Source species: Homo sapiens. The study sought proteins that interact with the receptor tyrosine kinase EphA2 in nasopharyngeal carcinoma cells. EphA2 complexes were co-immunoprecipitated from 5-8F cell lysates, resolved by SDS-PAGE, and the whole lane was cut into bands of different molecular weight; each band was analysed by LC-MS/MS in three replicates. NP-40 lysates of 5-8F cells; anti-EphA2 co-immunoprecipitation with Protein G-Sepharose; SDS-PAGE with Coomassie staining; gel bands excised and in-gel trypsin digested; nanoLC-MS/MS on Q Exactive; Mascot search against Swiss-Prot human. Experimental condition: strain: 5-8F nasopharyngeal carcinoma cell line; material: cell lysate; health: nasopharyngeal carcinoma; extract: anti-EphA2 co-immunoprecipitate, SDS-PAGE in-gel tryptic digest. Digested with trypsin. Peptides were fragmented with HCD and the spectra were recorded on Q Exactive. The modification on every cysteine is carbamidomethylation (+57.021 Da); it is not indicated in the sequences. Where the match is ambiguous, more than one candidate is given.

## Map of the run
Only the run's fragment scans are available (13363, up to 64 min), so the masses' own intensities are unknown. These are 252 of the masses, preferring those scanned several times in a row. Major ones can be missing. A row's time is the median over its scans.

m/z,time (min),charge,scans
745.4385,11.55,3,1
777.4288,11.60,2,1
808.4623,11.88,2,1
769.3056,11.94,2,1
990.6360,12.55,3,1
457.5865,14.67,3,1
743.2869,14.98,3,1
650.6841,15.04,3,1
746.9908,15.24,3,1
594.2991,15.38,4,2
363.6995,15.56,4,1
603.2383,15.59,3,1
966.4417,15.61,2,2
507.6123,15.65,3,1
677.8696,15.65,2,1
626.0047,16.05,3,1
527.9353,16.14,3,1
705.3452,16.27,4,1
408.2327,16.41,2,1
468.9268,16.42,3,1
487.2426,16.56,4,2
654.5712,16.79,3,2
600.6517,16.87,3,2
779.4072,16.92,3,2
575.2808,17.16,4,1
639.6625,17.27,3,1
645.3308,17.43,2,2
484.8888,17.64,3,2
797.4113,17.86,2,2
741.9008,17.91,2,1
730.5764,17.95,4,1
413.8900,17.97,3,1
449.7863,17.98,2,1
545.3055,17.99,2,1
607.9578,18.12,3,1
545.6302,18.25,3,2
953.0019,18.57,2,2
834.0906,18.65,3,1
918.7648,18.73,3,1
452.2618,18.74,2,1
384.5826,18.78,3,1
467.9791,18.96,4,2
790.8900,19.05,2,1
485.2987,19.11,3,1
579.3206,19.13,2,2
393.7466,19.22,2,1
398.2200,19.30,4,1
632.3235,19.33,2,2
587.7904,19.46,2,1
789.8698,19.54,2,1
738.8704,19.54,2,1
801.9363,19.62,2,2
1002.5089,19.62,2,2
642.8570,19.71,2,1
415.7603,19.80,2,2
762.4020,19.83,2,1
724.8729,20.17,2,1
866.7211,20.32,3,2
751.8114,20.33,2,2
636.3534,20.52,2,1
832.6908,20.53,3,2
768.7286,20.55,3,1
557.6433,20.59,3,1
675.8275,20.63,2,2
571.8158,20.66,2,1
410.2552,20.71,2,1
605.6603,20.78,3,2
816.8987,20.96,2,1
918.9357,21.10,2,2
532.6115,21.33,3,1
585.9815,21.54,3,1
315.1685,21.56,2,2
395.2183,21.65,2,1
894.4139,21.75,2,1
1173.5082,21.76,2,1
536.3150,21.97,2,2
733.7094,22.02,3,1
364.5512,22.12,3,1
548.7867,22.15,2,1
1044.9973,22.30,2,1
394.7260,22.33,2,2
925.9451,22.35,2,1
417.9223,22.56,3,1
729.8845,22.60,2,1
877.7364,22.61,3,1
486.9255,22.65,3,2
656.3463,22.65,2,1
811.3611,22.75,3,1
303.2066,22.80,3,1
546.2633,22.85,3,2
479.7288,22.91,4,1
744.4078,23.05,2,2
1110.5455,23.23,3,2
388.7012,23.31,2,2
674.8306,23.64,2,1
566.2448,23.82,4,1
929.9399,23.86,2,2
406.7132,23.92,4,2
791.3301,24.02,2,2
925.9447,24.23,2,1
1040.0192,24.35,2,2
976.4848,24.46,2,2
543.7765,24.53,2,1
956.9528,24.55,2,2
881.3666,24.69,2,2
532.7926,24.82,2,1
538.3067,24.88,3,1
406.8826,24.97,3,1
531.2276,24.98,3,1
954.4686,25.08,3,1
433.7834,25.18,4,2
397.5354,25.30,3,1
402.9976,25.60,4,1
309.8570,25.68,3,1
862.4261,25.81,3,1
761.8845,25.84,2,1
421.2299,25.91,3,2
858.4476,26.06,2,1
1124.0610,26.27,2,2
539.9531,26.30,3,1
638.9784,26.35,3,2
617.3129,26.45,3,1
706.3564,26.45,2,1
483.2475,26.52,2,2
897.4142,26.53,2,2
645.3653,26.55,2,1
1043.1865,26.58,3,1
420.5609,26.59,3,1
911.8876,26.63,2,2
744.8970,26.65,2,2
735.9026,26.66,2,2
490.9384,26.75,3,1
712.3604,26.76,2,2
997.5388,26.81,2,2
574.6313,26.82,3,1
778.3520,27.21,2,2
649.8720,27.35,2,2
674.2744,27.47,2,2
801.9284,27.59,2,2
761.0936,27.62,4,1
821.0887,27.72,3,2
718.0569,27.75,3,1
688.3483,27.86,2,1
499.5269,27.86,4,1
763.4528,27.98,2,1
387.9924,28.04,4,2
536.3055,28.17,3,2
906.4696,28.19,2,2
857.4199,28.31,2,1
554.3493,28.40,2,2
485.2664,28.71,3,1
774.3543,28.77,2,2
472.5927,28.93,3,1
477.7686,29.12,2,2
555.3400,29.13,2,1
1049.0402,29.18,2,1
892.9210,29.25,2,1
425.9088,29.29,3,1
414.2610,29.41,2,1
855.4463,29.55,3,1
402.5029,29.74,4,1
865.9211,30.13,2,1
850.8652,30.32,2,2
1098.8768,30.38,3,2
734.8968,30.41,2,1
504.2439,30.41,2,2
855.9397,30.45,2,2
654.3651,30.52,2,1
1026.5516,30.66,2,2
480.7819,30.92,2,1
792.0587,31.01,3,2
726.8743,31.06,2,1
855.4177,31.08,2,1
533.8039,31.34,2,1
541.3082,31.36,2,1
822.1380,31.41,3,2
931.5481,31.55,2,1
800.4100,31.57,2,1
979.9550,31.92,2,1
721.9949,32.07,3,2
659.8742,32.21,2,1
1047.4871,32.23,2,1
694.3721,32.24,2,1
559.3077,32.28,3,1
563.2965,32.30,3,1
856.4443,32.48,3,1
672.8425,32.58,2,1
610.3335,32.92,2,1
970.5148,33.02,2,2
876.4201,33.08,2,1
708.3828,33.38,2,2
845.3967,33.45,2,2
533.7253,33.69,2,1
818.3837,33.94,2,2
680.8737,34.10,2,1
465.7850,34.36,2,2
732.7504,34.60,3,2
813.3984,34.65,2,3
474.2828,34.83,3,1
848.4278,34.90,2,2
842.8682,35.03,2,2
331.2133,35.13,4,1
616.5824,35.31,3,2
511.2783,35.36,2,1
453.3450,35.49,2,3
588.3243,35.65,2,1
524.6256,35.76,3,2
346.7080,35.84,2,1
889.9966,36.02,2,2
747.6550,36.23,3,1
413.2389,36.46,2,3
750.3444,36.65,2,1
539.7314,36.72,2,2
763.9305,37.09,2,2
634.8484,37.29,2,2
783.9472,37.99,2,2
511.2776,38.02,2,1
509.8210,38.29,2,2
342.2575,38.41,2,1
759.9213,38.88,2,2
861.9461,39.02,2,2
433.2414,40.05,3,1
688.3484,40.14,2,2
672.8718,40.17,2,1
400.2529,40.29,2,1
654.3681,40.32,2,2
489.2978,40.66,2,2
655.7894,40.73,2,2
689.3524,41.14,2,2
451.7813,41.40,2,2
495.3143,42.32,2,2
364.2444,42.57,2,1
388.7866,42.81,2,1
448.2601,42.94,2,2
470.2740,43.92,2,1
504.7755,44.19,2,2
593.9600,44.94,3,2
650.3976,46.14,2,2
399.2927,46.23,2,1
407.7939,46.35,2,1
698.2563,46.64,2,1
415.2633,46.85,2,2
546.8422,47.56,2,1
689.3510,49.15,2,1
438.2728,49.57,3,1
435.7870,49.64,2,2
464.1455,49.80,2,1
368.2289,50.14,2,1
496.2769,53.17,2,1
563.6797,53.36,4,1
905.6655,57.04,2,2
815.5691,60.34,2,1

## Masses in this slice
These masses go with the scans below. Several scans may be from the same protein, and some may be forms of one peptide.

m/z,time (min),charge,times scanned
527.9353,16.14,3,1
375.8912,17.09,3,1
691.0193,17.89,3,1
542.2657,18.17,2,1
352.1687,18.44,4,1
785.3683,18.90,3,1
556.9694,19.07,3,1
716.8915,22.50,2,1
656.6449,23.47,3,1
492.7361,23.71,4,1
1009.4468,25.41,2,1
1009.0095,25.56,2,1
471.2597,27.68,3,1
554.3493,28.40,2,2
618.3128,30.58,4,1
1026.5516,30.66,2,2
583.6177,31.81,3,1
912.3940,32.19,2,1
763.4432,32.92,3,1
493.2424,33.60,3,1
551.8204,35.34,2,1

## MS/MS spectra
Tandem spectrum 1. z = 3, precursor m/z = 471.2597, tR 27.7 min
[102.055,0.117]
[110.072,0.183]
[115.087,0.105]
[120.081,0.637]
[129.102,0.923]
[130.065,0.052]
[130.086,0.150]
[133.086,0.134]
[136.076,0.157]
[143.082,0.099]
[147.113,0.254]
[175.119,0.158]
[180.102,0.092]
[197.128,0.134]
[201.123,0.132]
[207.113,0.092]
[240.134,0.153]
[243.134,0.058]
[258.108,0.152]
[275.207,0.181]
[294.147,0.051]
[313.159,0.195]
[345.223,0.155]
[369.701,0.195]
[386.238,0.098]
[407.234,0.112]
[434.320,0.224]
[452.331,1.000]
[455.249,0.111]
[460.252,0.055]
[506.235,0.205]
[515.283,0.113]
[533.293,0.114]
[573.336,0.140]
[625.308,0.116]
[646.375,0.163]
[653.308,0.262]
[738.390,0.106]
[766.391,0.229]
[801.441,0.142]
Assignment: SFRDFLLEEKK [99%]
Fragment assignments: {"102.06": "Imm-E", "120.08": "Imm-F", "129.10": "y1-H2O", "130.09": "y1-NH3", "147.11": "y1", "207.11": "a2", "275.21": "y2", "386.24": "y3-H2O", "506.24": "b4", "515.28": "y4-H2O", "533.29": "y4", "625.31": "a5", "646.38": "y5", "653.31": "b5", "738.39": "a6", "766.39": "b6"}

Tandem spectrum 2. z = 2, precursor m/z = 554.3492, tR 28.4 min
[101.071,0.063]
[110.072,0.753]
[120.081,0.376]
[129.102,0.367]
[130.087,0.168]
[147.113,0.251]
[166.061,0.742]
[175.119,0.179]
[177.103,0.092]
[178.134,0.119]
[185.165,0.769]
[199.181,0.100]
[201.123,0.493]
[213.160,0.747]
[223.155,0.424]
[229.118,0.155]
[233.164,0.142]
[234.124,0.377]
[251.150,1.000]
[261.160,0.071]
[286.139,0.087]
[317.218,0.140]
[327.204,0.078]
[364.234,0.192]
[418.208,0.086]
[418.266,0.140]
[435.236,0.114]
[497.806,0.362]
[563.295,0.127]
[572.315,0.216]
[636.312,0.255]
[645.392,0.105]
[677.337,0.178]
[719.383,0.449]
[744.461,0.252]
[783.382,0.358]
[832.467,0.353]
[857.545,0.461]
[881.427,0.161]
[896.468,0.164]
Assignment: IHLVNLTGLK [99%]
Fragment assignments: {"110.07": "Imm-H", "129.10": "y1-H2O", "130.09": "y1-NH3", "147.11": "y1", "223.16": "a2", "251.15": "b2", "317.22": "y3", "327.20": "int. LVN", "364.23": "b3", "418.27": "y4", "497.81": "y9++", "645.39": "y6", "744.46": "y7", "857.55": "y8"}

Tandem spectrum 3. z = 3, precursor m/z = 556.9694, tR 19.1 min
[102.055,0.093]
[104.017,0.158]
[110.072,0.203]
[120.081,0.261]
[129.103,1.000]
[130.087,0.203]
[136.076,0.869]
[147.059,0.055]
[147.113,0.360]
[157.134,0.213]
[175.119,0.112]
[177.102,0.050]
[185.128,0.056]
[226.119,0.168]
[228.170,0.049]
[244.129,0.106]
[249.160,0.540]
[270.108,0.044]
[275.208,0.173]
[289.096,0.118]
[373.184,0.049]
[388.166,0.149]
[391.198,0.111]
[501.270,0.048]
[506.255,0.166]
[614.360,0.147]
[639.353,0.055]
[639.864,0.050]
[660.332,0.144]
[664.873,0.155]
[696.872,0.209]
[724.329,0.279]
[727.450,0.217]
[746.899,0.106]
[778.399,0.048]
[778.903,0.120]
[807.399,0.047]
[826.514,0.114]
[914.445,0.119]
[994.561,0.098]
Assignment: LYDTAM[Oxidation]DKLEVVKK [90%]
Fragment assignments: {"102.06": "Imm-E", "129.10": "y1-H2O", "130.09": "y1-NH3", "136.08": "Imm-Y", "147.11": "y1", "249.16": "a2", "275.21": "y2", "639.35": "y11++", "664.87": "y12-CH4SO++", "696.87": "y12++", "778.40": "y13++"}

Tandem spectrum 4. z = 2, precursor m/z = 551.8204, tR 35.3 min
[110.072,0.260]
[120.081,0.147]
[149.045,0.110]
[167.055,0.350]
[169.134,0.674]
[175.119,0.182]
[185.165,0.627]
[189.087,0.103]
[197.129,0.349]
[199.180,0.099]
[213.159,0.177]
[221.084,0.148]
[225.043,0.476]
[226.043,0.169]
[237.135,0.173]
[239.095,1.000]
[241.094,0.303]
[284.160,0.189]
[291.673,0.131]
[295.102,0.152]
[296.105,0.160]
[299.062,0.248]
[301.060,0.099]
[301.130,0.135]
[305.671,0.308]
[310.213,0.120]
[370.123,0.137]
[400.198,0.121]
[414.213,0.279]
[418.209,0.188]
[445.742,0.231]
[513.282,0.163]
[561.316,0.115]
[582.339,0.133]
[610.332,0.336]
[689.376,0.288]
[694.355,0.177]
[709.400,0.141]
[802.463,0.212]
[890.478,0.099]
Assignment: LVPVLYHVY [55%]
Fragment assignments: {"110.07": "Imm-H", "185.17": "a2", "213.16": "b2", "310.21": "b3", "400.20": "y3-H2O", "418.21": "y3", "445.74": "y7++", "694.36": "y5", "890.48": "y7"}

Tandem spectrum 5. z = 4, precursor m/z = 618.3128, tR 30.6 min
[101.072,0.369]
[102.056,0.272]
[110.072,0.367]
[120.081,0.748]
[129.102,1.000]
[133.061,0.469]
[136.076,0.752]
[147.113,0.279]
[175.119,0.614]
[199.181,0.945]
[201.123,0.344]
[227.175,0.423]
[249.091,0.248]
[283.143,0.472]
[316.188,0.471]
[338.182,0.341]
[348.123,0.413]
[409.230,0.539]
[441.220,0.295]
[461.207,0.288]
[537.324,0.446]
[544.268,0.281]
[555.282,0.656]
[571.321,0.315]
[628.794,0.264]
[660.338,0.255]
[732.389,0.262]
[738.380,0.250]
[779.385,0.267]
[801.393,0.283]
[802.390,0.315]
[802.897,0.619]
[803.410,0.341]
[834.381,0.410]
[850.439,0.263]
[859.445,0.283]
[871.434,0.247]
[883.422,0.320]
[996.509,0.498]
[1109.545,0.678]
Assignment: LLAEM[Oxidation]LVQATQM[Oxidation]PCSLDKPHR [90%]
Fragment assignments: {"101.07": "Imm-Q", "102.06": "Imm-E", "110.07": "Imm-H", "175.12": "y1", "199.18": "a2", "227.18": "b2", "348.12": "int. AEM[Oxidation]", "409.23": "y3", "461.21": "int. LAEM[Oxidation]", "537.32": "y4", "555.28": "y9++", "628.79": "y10++", "834.38": "y14-NH3++", "883.42": "y15-H2O++", "1109.55": "y9"}

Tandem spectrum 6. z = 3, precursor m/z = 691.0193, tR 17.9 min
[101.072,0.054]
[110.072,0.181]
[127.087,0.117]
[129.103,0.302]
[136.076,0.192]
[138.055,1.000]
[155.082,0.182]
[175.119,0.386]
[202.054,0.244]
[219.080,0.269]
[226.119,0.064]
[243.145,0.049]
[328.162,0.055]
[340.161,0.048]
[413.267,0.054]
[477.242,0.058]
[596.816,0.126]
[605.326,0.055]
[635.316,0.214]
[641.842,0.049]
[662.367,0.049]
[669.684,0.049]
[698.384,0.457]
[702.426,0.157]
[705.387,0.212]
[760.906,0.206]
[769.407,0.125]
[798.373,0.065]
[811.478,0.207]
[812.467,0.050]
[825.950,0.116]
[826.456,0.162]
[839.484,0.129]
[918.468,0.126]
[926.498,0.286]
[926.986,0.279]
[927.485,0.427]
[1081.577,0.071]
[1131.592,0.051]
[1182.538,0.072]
Assignment: AM[Oxidation]SDLQSLQNQHTNALKR [99%]
Fragment assignments: {"101.07": "Imm-Q", "110.07": "Imm-H", "155.08": "b2-CH4SO", "175.12": "y1", "219.08": "b2", "596.82": "y10-NH3++", "605.33": "y10++", "669.68": "prec-CH4SO+++", "702.43": "y6", "705.39": "y12++", "760.91": "y13-NH3++", "769.41": "y13++", "825.95": "y14++", "826.46": "y14++ M+1", "839.48": "y7", "918.47": "y16-NH3++", "926.99": "y16++", "927.49": "y16++ M+1", "1081.58": "y9"}

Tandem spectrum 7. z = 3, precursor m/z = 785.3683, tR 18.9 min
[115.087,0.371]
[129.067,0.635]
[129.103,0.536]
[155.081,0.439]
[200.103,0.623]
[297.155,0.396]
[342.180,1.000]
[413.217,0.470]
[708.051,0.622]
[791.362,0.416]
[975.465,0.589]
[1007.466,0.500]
Assignment: GAAAAAAAM[Oxidation]ASETSGHQGYQGFRK [60%]
Fragment assignments: {"129.07": "b2", "129.10": "y1-H2O", "200.10": "b3", "342.18": "b5", "413.22": "b6"}

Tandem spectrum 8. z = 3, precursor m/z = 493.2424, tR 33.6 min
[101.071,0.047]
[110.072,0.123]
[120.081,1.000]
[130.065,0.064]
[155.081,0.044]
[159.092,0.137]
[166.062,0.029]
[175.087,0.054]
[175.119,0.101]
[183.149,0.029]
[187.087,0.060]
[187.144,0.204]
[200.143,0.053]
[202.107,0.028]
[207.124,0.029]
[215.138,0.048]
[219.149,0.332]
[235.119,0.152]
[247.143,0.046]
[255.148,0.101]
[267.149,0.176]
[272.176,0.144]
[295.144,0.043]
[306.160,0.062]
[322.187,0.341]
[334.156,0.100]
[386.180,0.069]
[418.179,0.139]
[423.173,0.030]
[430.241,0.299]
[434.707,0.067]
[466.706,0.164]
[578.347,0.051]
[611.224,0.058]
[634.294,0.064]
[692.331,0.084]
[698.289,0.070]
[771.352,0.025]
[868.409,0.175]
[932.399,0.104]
Assignment: VFWLPHNM[Oxidation]DFR [99%]
Fragment assignments: {"110.07": "Imm-H", "120.08": "Imm-F", "159.09": "Imm-W", "175.12": "y1", "207.12": "int. PH-CO", "219.15": "a2", "235.12": "int. PH", "247.14": "b2", "306.16": "int. FW-CO", "322.19": "y2", "334.16": "int. FW", "386.18": "y6-CH4SO++", "418.18": "y6++", "434.71": "y7-CH4SO++", "466.71": "y7++", "611.22": "int. PHNM[Oxidation]D", "634.29": "y5-CH4SO", "698.29": "y5", "771.35": "y6-CH4SO", "868.41": "y7-CH4SO", "932.40": "y7"}

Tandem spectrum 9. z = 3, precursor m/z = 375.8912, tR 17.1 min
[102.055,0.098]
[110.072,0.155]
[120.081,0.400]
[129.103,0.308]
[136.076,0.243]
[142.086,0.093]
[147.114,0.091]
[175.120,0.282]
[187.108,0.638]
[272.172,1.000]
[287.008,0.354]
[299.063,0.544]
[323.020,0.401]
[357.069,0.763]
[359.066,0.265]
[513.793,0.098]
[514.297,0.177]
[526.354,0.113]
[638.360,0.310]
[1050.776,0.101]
Assignment: not identified

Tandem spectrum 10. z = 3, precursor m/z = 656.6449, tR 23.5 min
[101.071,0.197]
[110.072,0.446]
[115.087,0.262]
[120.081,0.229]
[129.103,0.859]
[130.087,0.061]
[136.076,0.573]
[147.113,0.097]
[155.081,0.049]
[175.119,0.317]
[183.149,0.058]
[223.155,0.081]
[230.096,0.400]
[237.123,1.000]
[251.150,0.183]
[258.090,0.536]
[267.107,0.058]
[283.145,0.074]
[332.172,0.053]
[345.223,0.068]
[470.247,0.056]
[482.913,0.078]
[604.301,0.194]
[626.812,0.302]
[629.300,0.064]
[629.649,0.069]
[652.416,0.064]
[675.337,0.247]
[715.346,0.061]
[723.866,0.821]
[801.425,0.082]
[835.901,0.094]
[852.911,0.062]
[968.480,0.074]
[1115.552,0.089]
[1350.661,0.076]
Assignment: TYPCPPHFNHLGSDVAR [99%]
Fragment assignments: {"110.07": "Imm-H", "120.08": "Imm-F", "136.08": "Imm-Y", "175.12": "y1", "223.16": "int. HL-CO", "230.10": "int. PC-CO", "237.12": "a2", "251.15": "int. HL", "258.09": "int. PC", "332.17": "int. PPH", "345.22": "y3", "604.30": "y6", "626.81": "y11++", "675.34": "y12++", "715.35": "y13-NH3++", "723.87": "y13++", "968.48": "y9", "1115.55": "y10"}

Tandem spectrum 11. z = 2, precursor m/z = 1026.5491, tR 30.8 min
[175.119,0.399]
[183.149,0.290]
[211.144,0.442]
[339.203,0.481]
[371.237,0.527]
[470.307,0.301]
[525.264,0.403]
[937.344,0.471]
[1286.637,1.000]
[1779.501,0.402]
Assignment: LPLQSQVGQYNQPEVPVR [90%]
Fragment assignments: {"175.12": "y1", "183.15": "a2", "211.14": "b2", "339.20": "int. PLQ", "371.24": "y3", "470.31": "y4", "1286.64": "y11"}

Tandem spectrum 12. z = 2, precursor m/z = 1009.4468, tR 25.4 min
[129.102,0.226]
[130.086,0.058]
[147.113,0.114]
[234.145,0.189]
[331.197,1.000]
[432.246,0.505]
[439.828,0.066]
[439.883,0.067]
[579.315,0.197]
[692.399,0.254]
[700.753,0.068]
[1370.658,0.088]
Assignment: ENNSGM[Oxidation]NSM[Oxidation]ETVLFTPSK [90%]
Fragment assignments: {"129.10": "y1-H2O", "130.09": "y1-NH3", "147.11": "y1", "234.15": "y2", "331.20": "y3", "432.25": "y4", "579.32": "y5", "692.40": "y6"}

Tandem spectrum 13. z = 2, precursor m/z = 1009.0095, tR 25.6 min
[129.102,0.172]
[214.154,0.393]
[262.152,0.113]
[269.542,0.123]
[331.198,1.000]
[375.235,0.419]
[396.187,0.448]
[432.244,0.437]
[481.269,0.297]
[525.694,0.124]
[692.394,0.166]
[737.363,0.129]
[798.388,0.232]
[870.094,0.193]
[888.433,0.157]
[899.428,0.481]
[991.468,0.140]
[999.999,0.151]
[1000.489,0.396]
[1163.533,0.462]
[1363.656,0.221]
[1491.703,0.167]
Assignment: QIGGGIQSITYTHNGDISR [90%]
Fragment assignments: {"214.15": "a2", "262.15": "y2", "375.24": "y3", "396.19": "b5-NH3", "737.36": "y13-H2O++", "798.39": "y7", "888.43": "y17++", "899.43": "y8", "1000.00": "prec-H2O++", "1000.49": "prec-NH3++", "1163.53": "y10", "1363.66": "y12", "1491.70": "y13"}

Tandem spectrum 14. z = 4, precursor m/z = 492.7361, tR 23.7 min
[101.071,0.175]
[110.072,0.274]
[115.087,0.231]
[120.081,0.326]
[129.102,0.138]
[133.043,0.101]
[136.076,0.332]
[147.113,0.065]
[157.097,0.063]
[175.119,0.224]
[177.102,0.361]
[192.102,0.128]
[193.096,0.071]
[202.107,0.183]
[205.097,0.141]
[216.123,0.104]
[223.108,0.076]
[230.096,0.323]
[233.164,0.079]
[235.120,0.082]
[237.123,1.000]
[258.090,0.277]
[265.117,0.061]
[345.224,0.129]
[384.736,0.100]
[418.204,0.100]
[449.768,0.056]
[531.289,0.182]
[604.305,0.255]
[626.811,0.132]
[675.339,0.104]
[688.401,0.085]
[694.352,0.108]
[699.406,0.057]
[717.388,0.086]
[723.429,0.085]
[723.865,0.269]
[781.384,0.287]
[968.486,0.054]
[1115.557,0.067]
The same neutral mass as scan 10, in a different charge state and at about the same time. Recurring here: that scan's y1, y3, y6, y9, y10, y11++, y12++ and y13++.
Assignment: TYPCPPHFNHLGSDVAR [99%]
Fragment assignments: {"110.07": "Imm-H", "120.08": "Imm-F", "133.04": "Imm-C(cam)", "136.08": "Imm-Y", "175.12": "y1", "230.10": "int. PC-CO", "235.12": "int. PH", "237.12": "a2", "258.09": "int. PC", "265.12": "b2", "345.22": "y3", "418.20": "y11+++", "604.31": "y6", "626.81": "y11++", "675.34": "y12++", "717.39": "y7", "723.87": "y13++", "968.49": "y9", "1115.56": "y10"}

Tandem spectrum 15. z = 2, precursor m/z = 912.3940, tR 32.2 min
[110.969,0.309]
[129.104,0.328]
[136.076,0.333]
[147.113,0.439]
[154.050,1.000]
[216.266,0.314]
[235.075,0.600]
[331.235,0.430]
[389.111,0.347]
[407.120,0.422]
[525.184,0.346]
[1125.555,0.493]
Assignment: SM[Oxidation]DGYESYGECVVALK [90%]
Fragment assignments: {"129.10": "y1-H2O", "136.08": "Imm-Y", "147.11": "y1", "235.08": "b2", "331.24": "y3", "389.11": "b4-H2O", "407.12": "b4", "1125.56": "y10"}

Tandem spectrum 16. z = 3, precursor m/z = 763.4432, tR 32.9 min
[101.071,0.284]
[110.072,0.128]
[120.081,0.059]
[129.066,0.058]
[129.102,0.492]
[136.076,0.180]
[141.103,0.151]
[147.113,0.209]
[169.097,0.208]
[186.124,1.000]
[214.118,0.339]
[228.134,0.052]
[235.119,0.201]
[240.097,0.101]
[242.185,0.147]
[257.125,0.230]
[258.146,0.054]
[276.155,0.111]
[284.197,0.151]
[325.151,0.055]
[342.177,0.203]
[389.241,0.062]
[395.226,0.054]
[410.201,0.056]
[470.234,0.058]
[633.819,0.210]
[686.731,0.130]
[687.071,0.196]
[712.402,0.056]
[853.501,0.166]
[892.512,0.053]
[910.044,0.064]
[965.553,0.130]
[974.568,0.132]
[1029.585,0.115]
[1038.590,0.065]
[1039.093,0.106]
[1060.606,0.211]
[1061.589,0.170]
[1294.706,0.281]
Assignment: NVQQIGILKPHPAYVQLLEK [99%]
Fragment assignments: {"101.07": "Imm-Q", "110.07": "Imm-H", "129.10": "y1-H2O", "136.08": "Imm-Y", "141.10": "int. PA-CO", "147.11": "y1", "169.10": "int. PA", "186.12": "a2", "214.12": "b2", "228.13": "int. VQ", "235.12": "int. PH", "242.19": "int. LK", "257.13": "int. QQ", "258.15": "y2-H2O", "276.16": "y2", "284.20": "int. IGI", "325.15": "b3-NH3", "342.18": "b3", "389.24": "y3", "470.23": "b4", "853.50": "y15++", "892.51": "y7", "910.04": "y16++", "965.55": "y17-NH3++", "1029.59": "y18-NH3++", "1060.61": "y9", "1294.71": "y11"}

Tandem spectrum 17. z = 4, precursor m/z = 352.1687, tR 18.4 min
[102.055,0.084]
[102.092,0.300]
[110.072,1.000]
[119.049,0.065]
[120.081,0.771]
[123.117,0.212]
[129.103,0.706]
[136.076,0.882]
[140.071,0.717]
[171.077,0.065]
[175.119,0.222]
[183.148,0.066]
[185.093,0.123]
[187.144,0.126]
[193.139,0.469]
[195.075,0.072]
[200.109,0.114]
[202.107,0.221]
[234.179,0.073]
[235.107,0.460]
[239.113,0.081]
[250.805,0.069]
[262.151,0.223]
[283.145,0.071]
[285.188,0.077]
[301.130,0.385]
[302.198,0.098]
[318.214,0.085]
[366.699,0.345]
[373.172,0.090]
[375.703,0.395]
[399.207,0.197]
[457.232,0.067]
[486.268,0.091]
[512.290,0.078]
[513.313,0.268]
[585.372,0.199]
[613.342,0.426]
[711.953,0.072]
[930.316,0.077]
Assignment: ETDFYHTLHSR [99%]
Fragment assignments: {"102.06": "a1", "110.07": "Imm-H", "120.08": "Imm-F", "136.08": "Imm-Y", "175.12": "y1", "200.11": "y3++", "239.11": "int. HT", "250.81": "y6+++", "262.15": "y2", "301.13": "int. YH", "366.70": "y6-H2O++", "375.70": "y6++", "399.21": "y3", "457.23": "y7++", "512.29": "y4", "613.34": "y5"}

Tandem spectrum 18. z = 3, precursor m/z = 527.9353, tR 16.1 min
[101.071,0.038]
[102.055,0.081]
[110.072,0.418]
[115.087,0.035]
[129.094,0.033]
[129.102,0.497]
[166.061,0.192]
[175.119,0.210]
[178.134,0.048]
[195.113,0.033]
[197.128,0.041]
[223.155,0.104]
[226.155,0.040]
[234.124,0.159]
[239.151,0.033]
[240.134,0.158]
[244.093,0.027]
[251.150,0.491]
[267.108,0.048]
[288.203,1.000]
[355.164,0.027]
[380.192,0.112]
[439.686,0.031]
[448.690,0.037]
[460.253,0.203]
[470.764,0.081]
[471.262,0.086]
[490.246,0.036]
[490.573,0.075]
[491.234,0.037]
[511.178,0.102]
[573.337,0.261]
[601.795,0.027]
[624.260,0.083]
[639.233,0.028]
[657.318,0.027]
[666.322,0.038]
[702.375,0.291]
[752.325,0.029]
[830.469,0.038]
Assignment: LHEEDQKEIGDLR [99%]
Fragment assignments: {"101.07": "Imm-Q", "102.06": "Imm-E", "110.07": "Imm-H", "175.12": "y1", "223.16": "a2", "244.09": "int. DQ", "251.15": "b2", "267.11": "int. HE", "288.20": "y2", "380.19": "b3", "460.25": "y4", "470.76": "y8-H2O++", "471.26": "y8-NH3++", "511.18": "int. HEED", "573.34": "y5", "601.80": "y10++", "624.26": "b5", "657.32": "y11-H2O++", "666.32": "y11++", "702.38": "y6", "752.33": "b6", "830.47": "y7"}

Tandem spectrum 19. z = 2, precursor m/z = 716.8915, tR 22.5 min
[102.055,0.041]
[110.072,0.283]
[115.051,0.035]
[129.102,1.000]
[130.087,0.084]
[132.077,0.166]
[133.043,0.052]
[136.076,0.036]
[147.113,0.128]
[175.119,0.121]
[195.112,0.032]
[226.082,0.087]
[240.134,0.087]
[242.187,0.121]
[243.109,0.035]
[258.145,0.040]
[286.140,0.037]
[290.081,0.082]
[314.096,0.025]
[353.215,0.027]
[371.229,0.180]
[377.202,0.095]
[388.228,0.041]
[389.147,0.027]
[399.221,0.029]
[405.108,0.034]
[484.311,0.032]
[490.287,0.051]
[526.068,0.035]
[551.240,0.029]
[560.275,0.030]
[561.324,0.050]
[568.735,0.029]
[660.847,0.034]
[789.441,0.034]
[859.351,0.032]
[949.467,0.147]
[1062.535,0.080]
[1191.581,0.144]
Assignment: LKEICEVALTEK [99%]
Fragment assignments: {"102.06": "Imm-E", "129.10": "y1-H2O", "130.09": "y1-NH3", "133.04": "Imm-C(cam)", "147.11": "y1", "242.19": "b2", "258.15": "y2-H2O", "353.22": "b3-H2O", "371.23": "b3", "377.20": "y3", "389.15": "int. CEV", "484.31": "b4", "490.29": "y4", "561.32": "y5", "789.44": "y7", "949.47": "y8", "1191.58": "y10"}

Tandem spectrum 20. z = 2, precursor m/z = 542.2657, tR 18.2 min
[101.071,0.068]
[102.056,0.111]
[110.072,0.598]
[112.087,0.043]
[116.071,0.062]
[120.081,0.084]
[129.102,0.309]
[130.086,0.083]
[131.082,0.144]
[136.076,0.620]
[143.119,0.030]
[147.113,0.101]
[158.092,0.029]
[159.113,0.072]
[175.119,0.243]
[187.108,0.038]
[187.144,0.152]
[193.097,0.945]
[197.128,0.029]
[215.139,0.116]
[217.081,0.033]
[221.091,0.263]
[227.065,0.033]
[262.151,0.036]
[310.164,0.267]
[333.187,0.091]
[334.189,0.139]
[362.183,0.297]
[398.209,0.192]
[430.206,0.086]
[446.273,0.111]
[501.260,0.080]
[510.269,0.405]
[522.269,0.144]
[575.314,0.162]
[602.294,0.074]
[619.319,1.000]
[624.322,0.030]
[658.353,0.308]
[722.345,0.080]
Assignment: [Gln->pyro-Glu]-QLHM[Oxidation]ELASR [99%]
Fragment assignments: {"101.07": "Imm-Q", "102.06": "Imm-E", "110.07": "Imm-H", "112.09": "Imm-R-NH3", "158.09": "y1-NH3", "175.12": "y1", "197.13": "a2", "262.15": "y2", "333.19": "y3", "334.19": "a3", "362.18": "b3", "398.21": "y7-CH4SO++", "430.21": "y7++", "446.27": "y4", "510.27": "prec-CH4SO++", "575.31": "y5", "658.35": "y6-CH4SO", "722.35": "y6"}

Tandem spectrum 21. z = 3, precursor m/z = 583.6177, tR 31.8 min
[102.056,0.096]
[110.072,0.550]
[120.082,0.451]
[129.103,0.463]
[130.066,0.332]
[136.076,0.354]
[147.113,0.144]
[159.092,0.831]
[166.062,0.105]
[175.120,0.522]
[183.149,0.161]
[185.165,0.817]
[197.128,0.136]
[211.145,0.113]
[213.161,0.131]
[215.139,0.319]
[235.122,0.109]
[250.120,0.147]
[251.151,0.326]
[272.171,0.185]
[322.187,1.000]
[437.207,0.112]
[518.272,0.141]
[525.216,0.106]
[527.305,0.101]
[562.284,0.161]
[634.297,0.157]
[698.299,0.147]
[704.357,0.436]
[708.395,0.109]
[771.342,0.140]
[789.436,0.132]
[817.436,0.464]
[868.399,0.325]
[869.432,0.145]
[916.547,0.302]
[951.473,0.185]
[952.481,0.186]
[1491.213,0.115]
Against scan 8, the neutral mass is about 271.13 Da heavier. Recurring here: scan 8's y1, y2 and y5. Shifted by that mass: that scan's b2 to 518.27 (b4 here).
Assignment: DRVFWLPHNM[Oxidation]DFR [99%]
Fragment assignments: {"110.07": "Imm-H", "120.08": "Imm-F", "159.09": "Imm-W", "175.12": "y1", "183.15": "int. LP-CO", "211.15": "int. LP", "322.19": "y2", "437.21": "y3", "518.27": "b4", "562.28": "prec-CH4SO+++", "634.30": "y5-CH4SO", "698.30": "y5", "704.36": "b5", "789.44": "a6", "817.44": "b6"}

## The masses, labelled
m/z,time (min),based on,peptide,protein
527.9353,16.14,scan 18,LHEEDQKEIGDLR,DLG5
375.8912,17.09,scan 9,unknown,-
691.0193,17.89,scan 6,AM[Oxidation]SDLQSLQNQHTNALKR,DLG5
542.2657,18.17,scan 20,[Gln->pyro-Glu]-QLHM[Oxidation]ELASR,POLRMT
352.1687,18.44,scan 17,ETDFYHTLHSR,DLG5
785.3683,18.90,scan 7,GAAAAAAAM[Oxidation]ASETSGHQGYQGFRK (uncertain),"TCF20, if the peptide is right"
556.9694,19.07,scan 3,LYDTAM[Oxidation]DKLEVVKK,DLG5
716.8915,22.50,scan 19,LKEICEVALTEK,IBTK
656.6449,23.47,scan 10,TYPCPPHFNHLGSDVAR,POLRMT
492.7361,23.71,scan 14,TYPCPPHFNHLGSDVAR,POLRMT
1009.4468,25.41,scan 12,ENNSGM[Oxidation]NSM[Oxidation]ETVLFTPSK,IBTK
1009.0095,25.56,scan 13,QIGGGIQSITYTHNGDISR,POLRMT
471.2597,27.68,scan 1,SFRDFLLEEKK,IBTK
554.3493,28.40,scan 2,IHLVNLTGLK,POLRMT
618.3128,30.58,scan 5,LLAEM[Oxidation]LVQATQM[Oxidation]PCSLDKPHR,POLRMT
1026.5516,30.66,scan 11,LPLQSQVGQYNQPEVPVR,TCF20
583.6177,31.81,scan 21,DRVFWLPHNM[Oxidation]DFR,POLRMT
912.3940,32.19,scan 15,SM[Oxidation]DGYESYGECVVALK,INPPL1
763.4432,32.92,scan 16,NVQQIGILKPHPAYVQLLEK,POLRMT
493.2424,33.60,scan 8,VFWLPHNM[Oxidation]DFR,POLRMT
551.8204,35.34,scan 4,LVPVLYHVY (uncertain),"POLRMT, if the peptide is right"

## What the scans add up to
- Scans 1, 12 and 19: 3 peptides of Inhibitor of Bruton tyrosine kinase (IBTK, Q9P2D0). These scans cover residues 859-870, 1167-1184 and 1203-1213 of its 1353 residues.
- Scans 2, 5, 8, 10, 13, 14, 16, 20 and 21: 8 peptides of DNA-directed RNA polymerase, mitochondrial (POLRMT, O00411). These scans cover residues 403-411, 578-598, 614-633, 791-803, 806-822, 843-852 and 1090-1108 of its 1230 residues. Scan 4 may belong here too.
- Scans 3, 6, 17 and 18: 4 peptides of Disks large homolog 5 (DLG5, Q8TDM6). These scans cover residues 198-215, 222-232, 271-283 and 302-315 of its 1919 residues.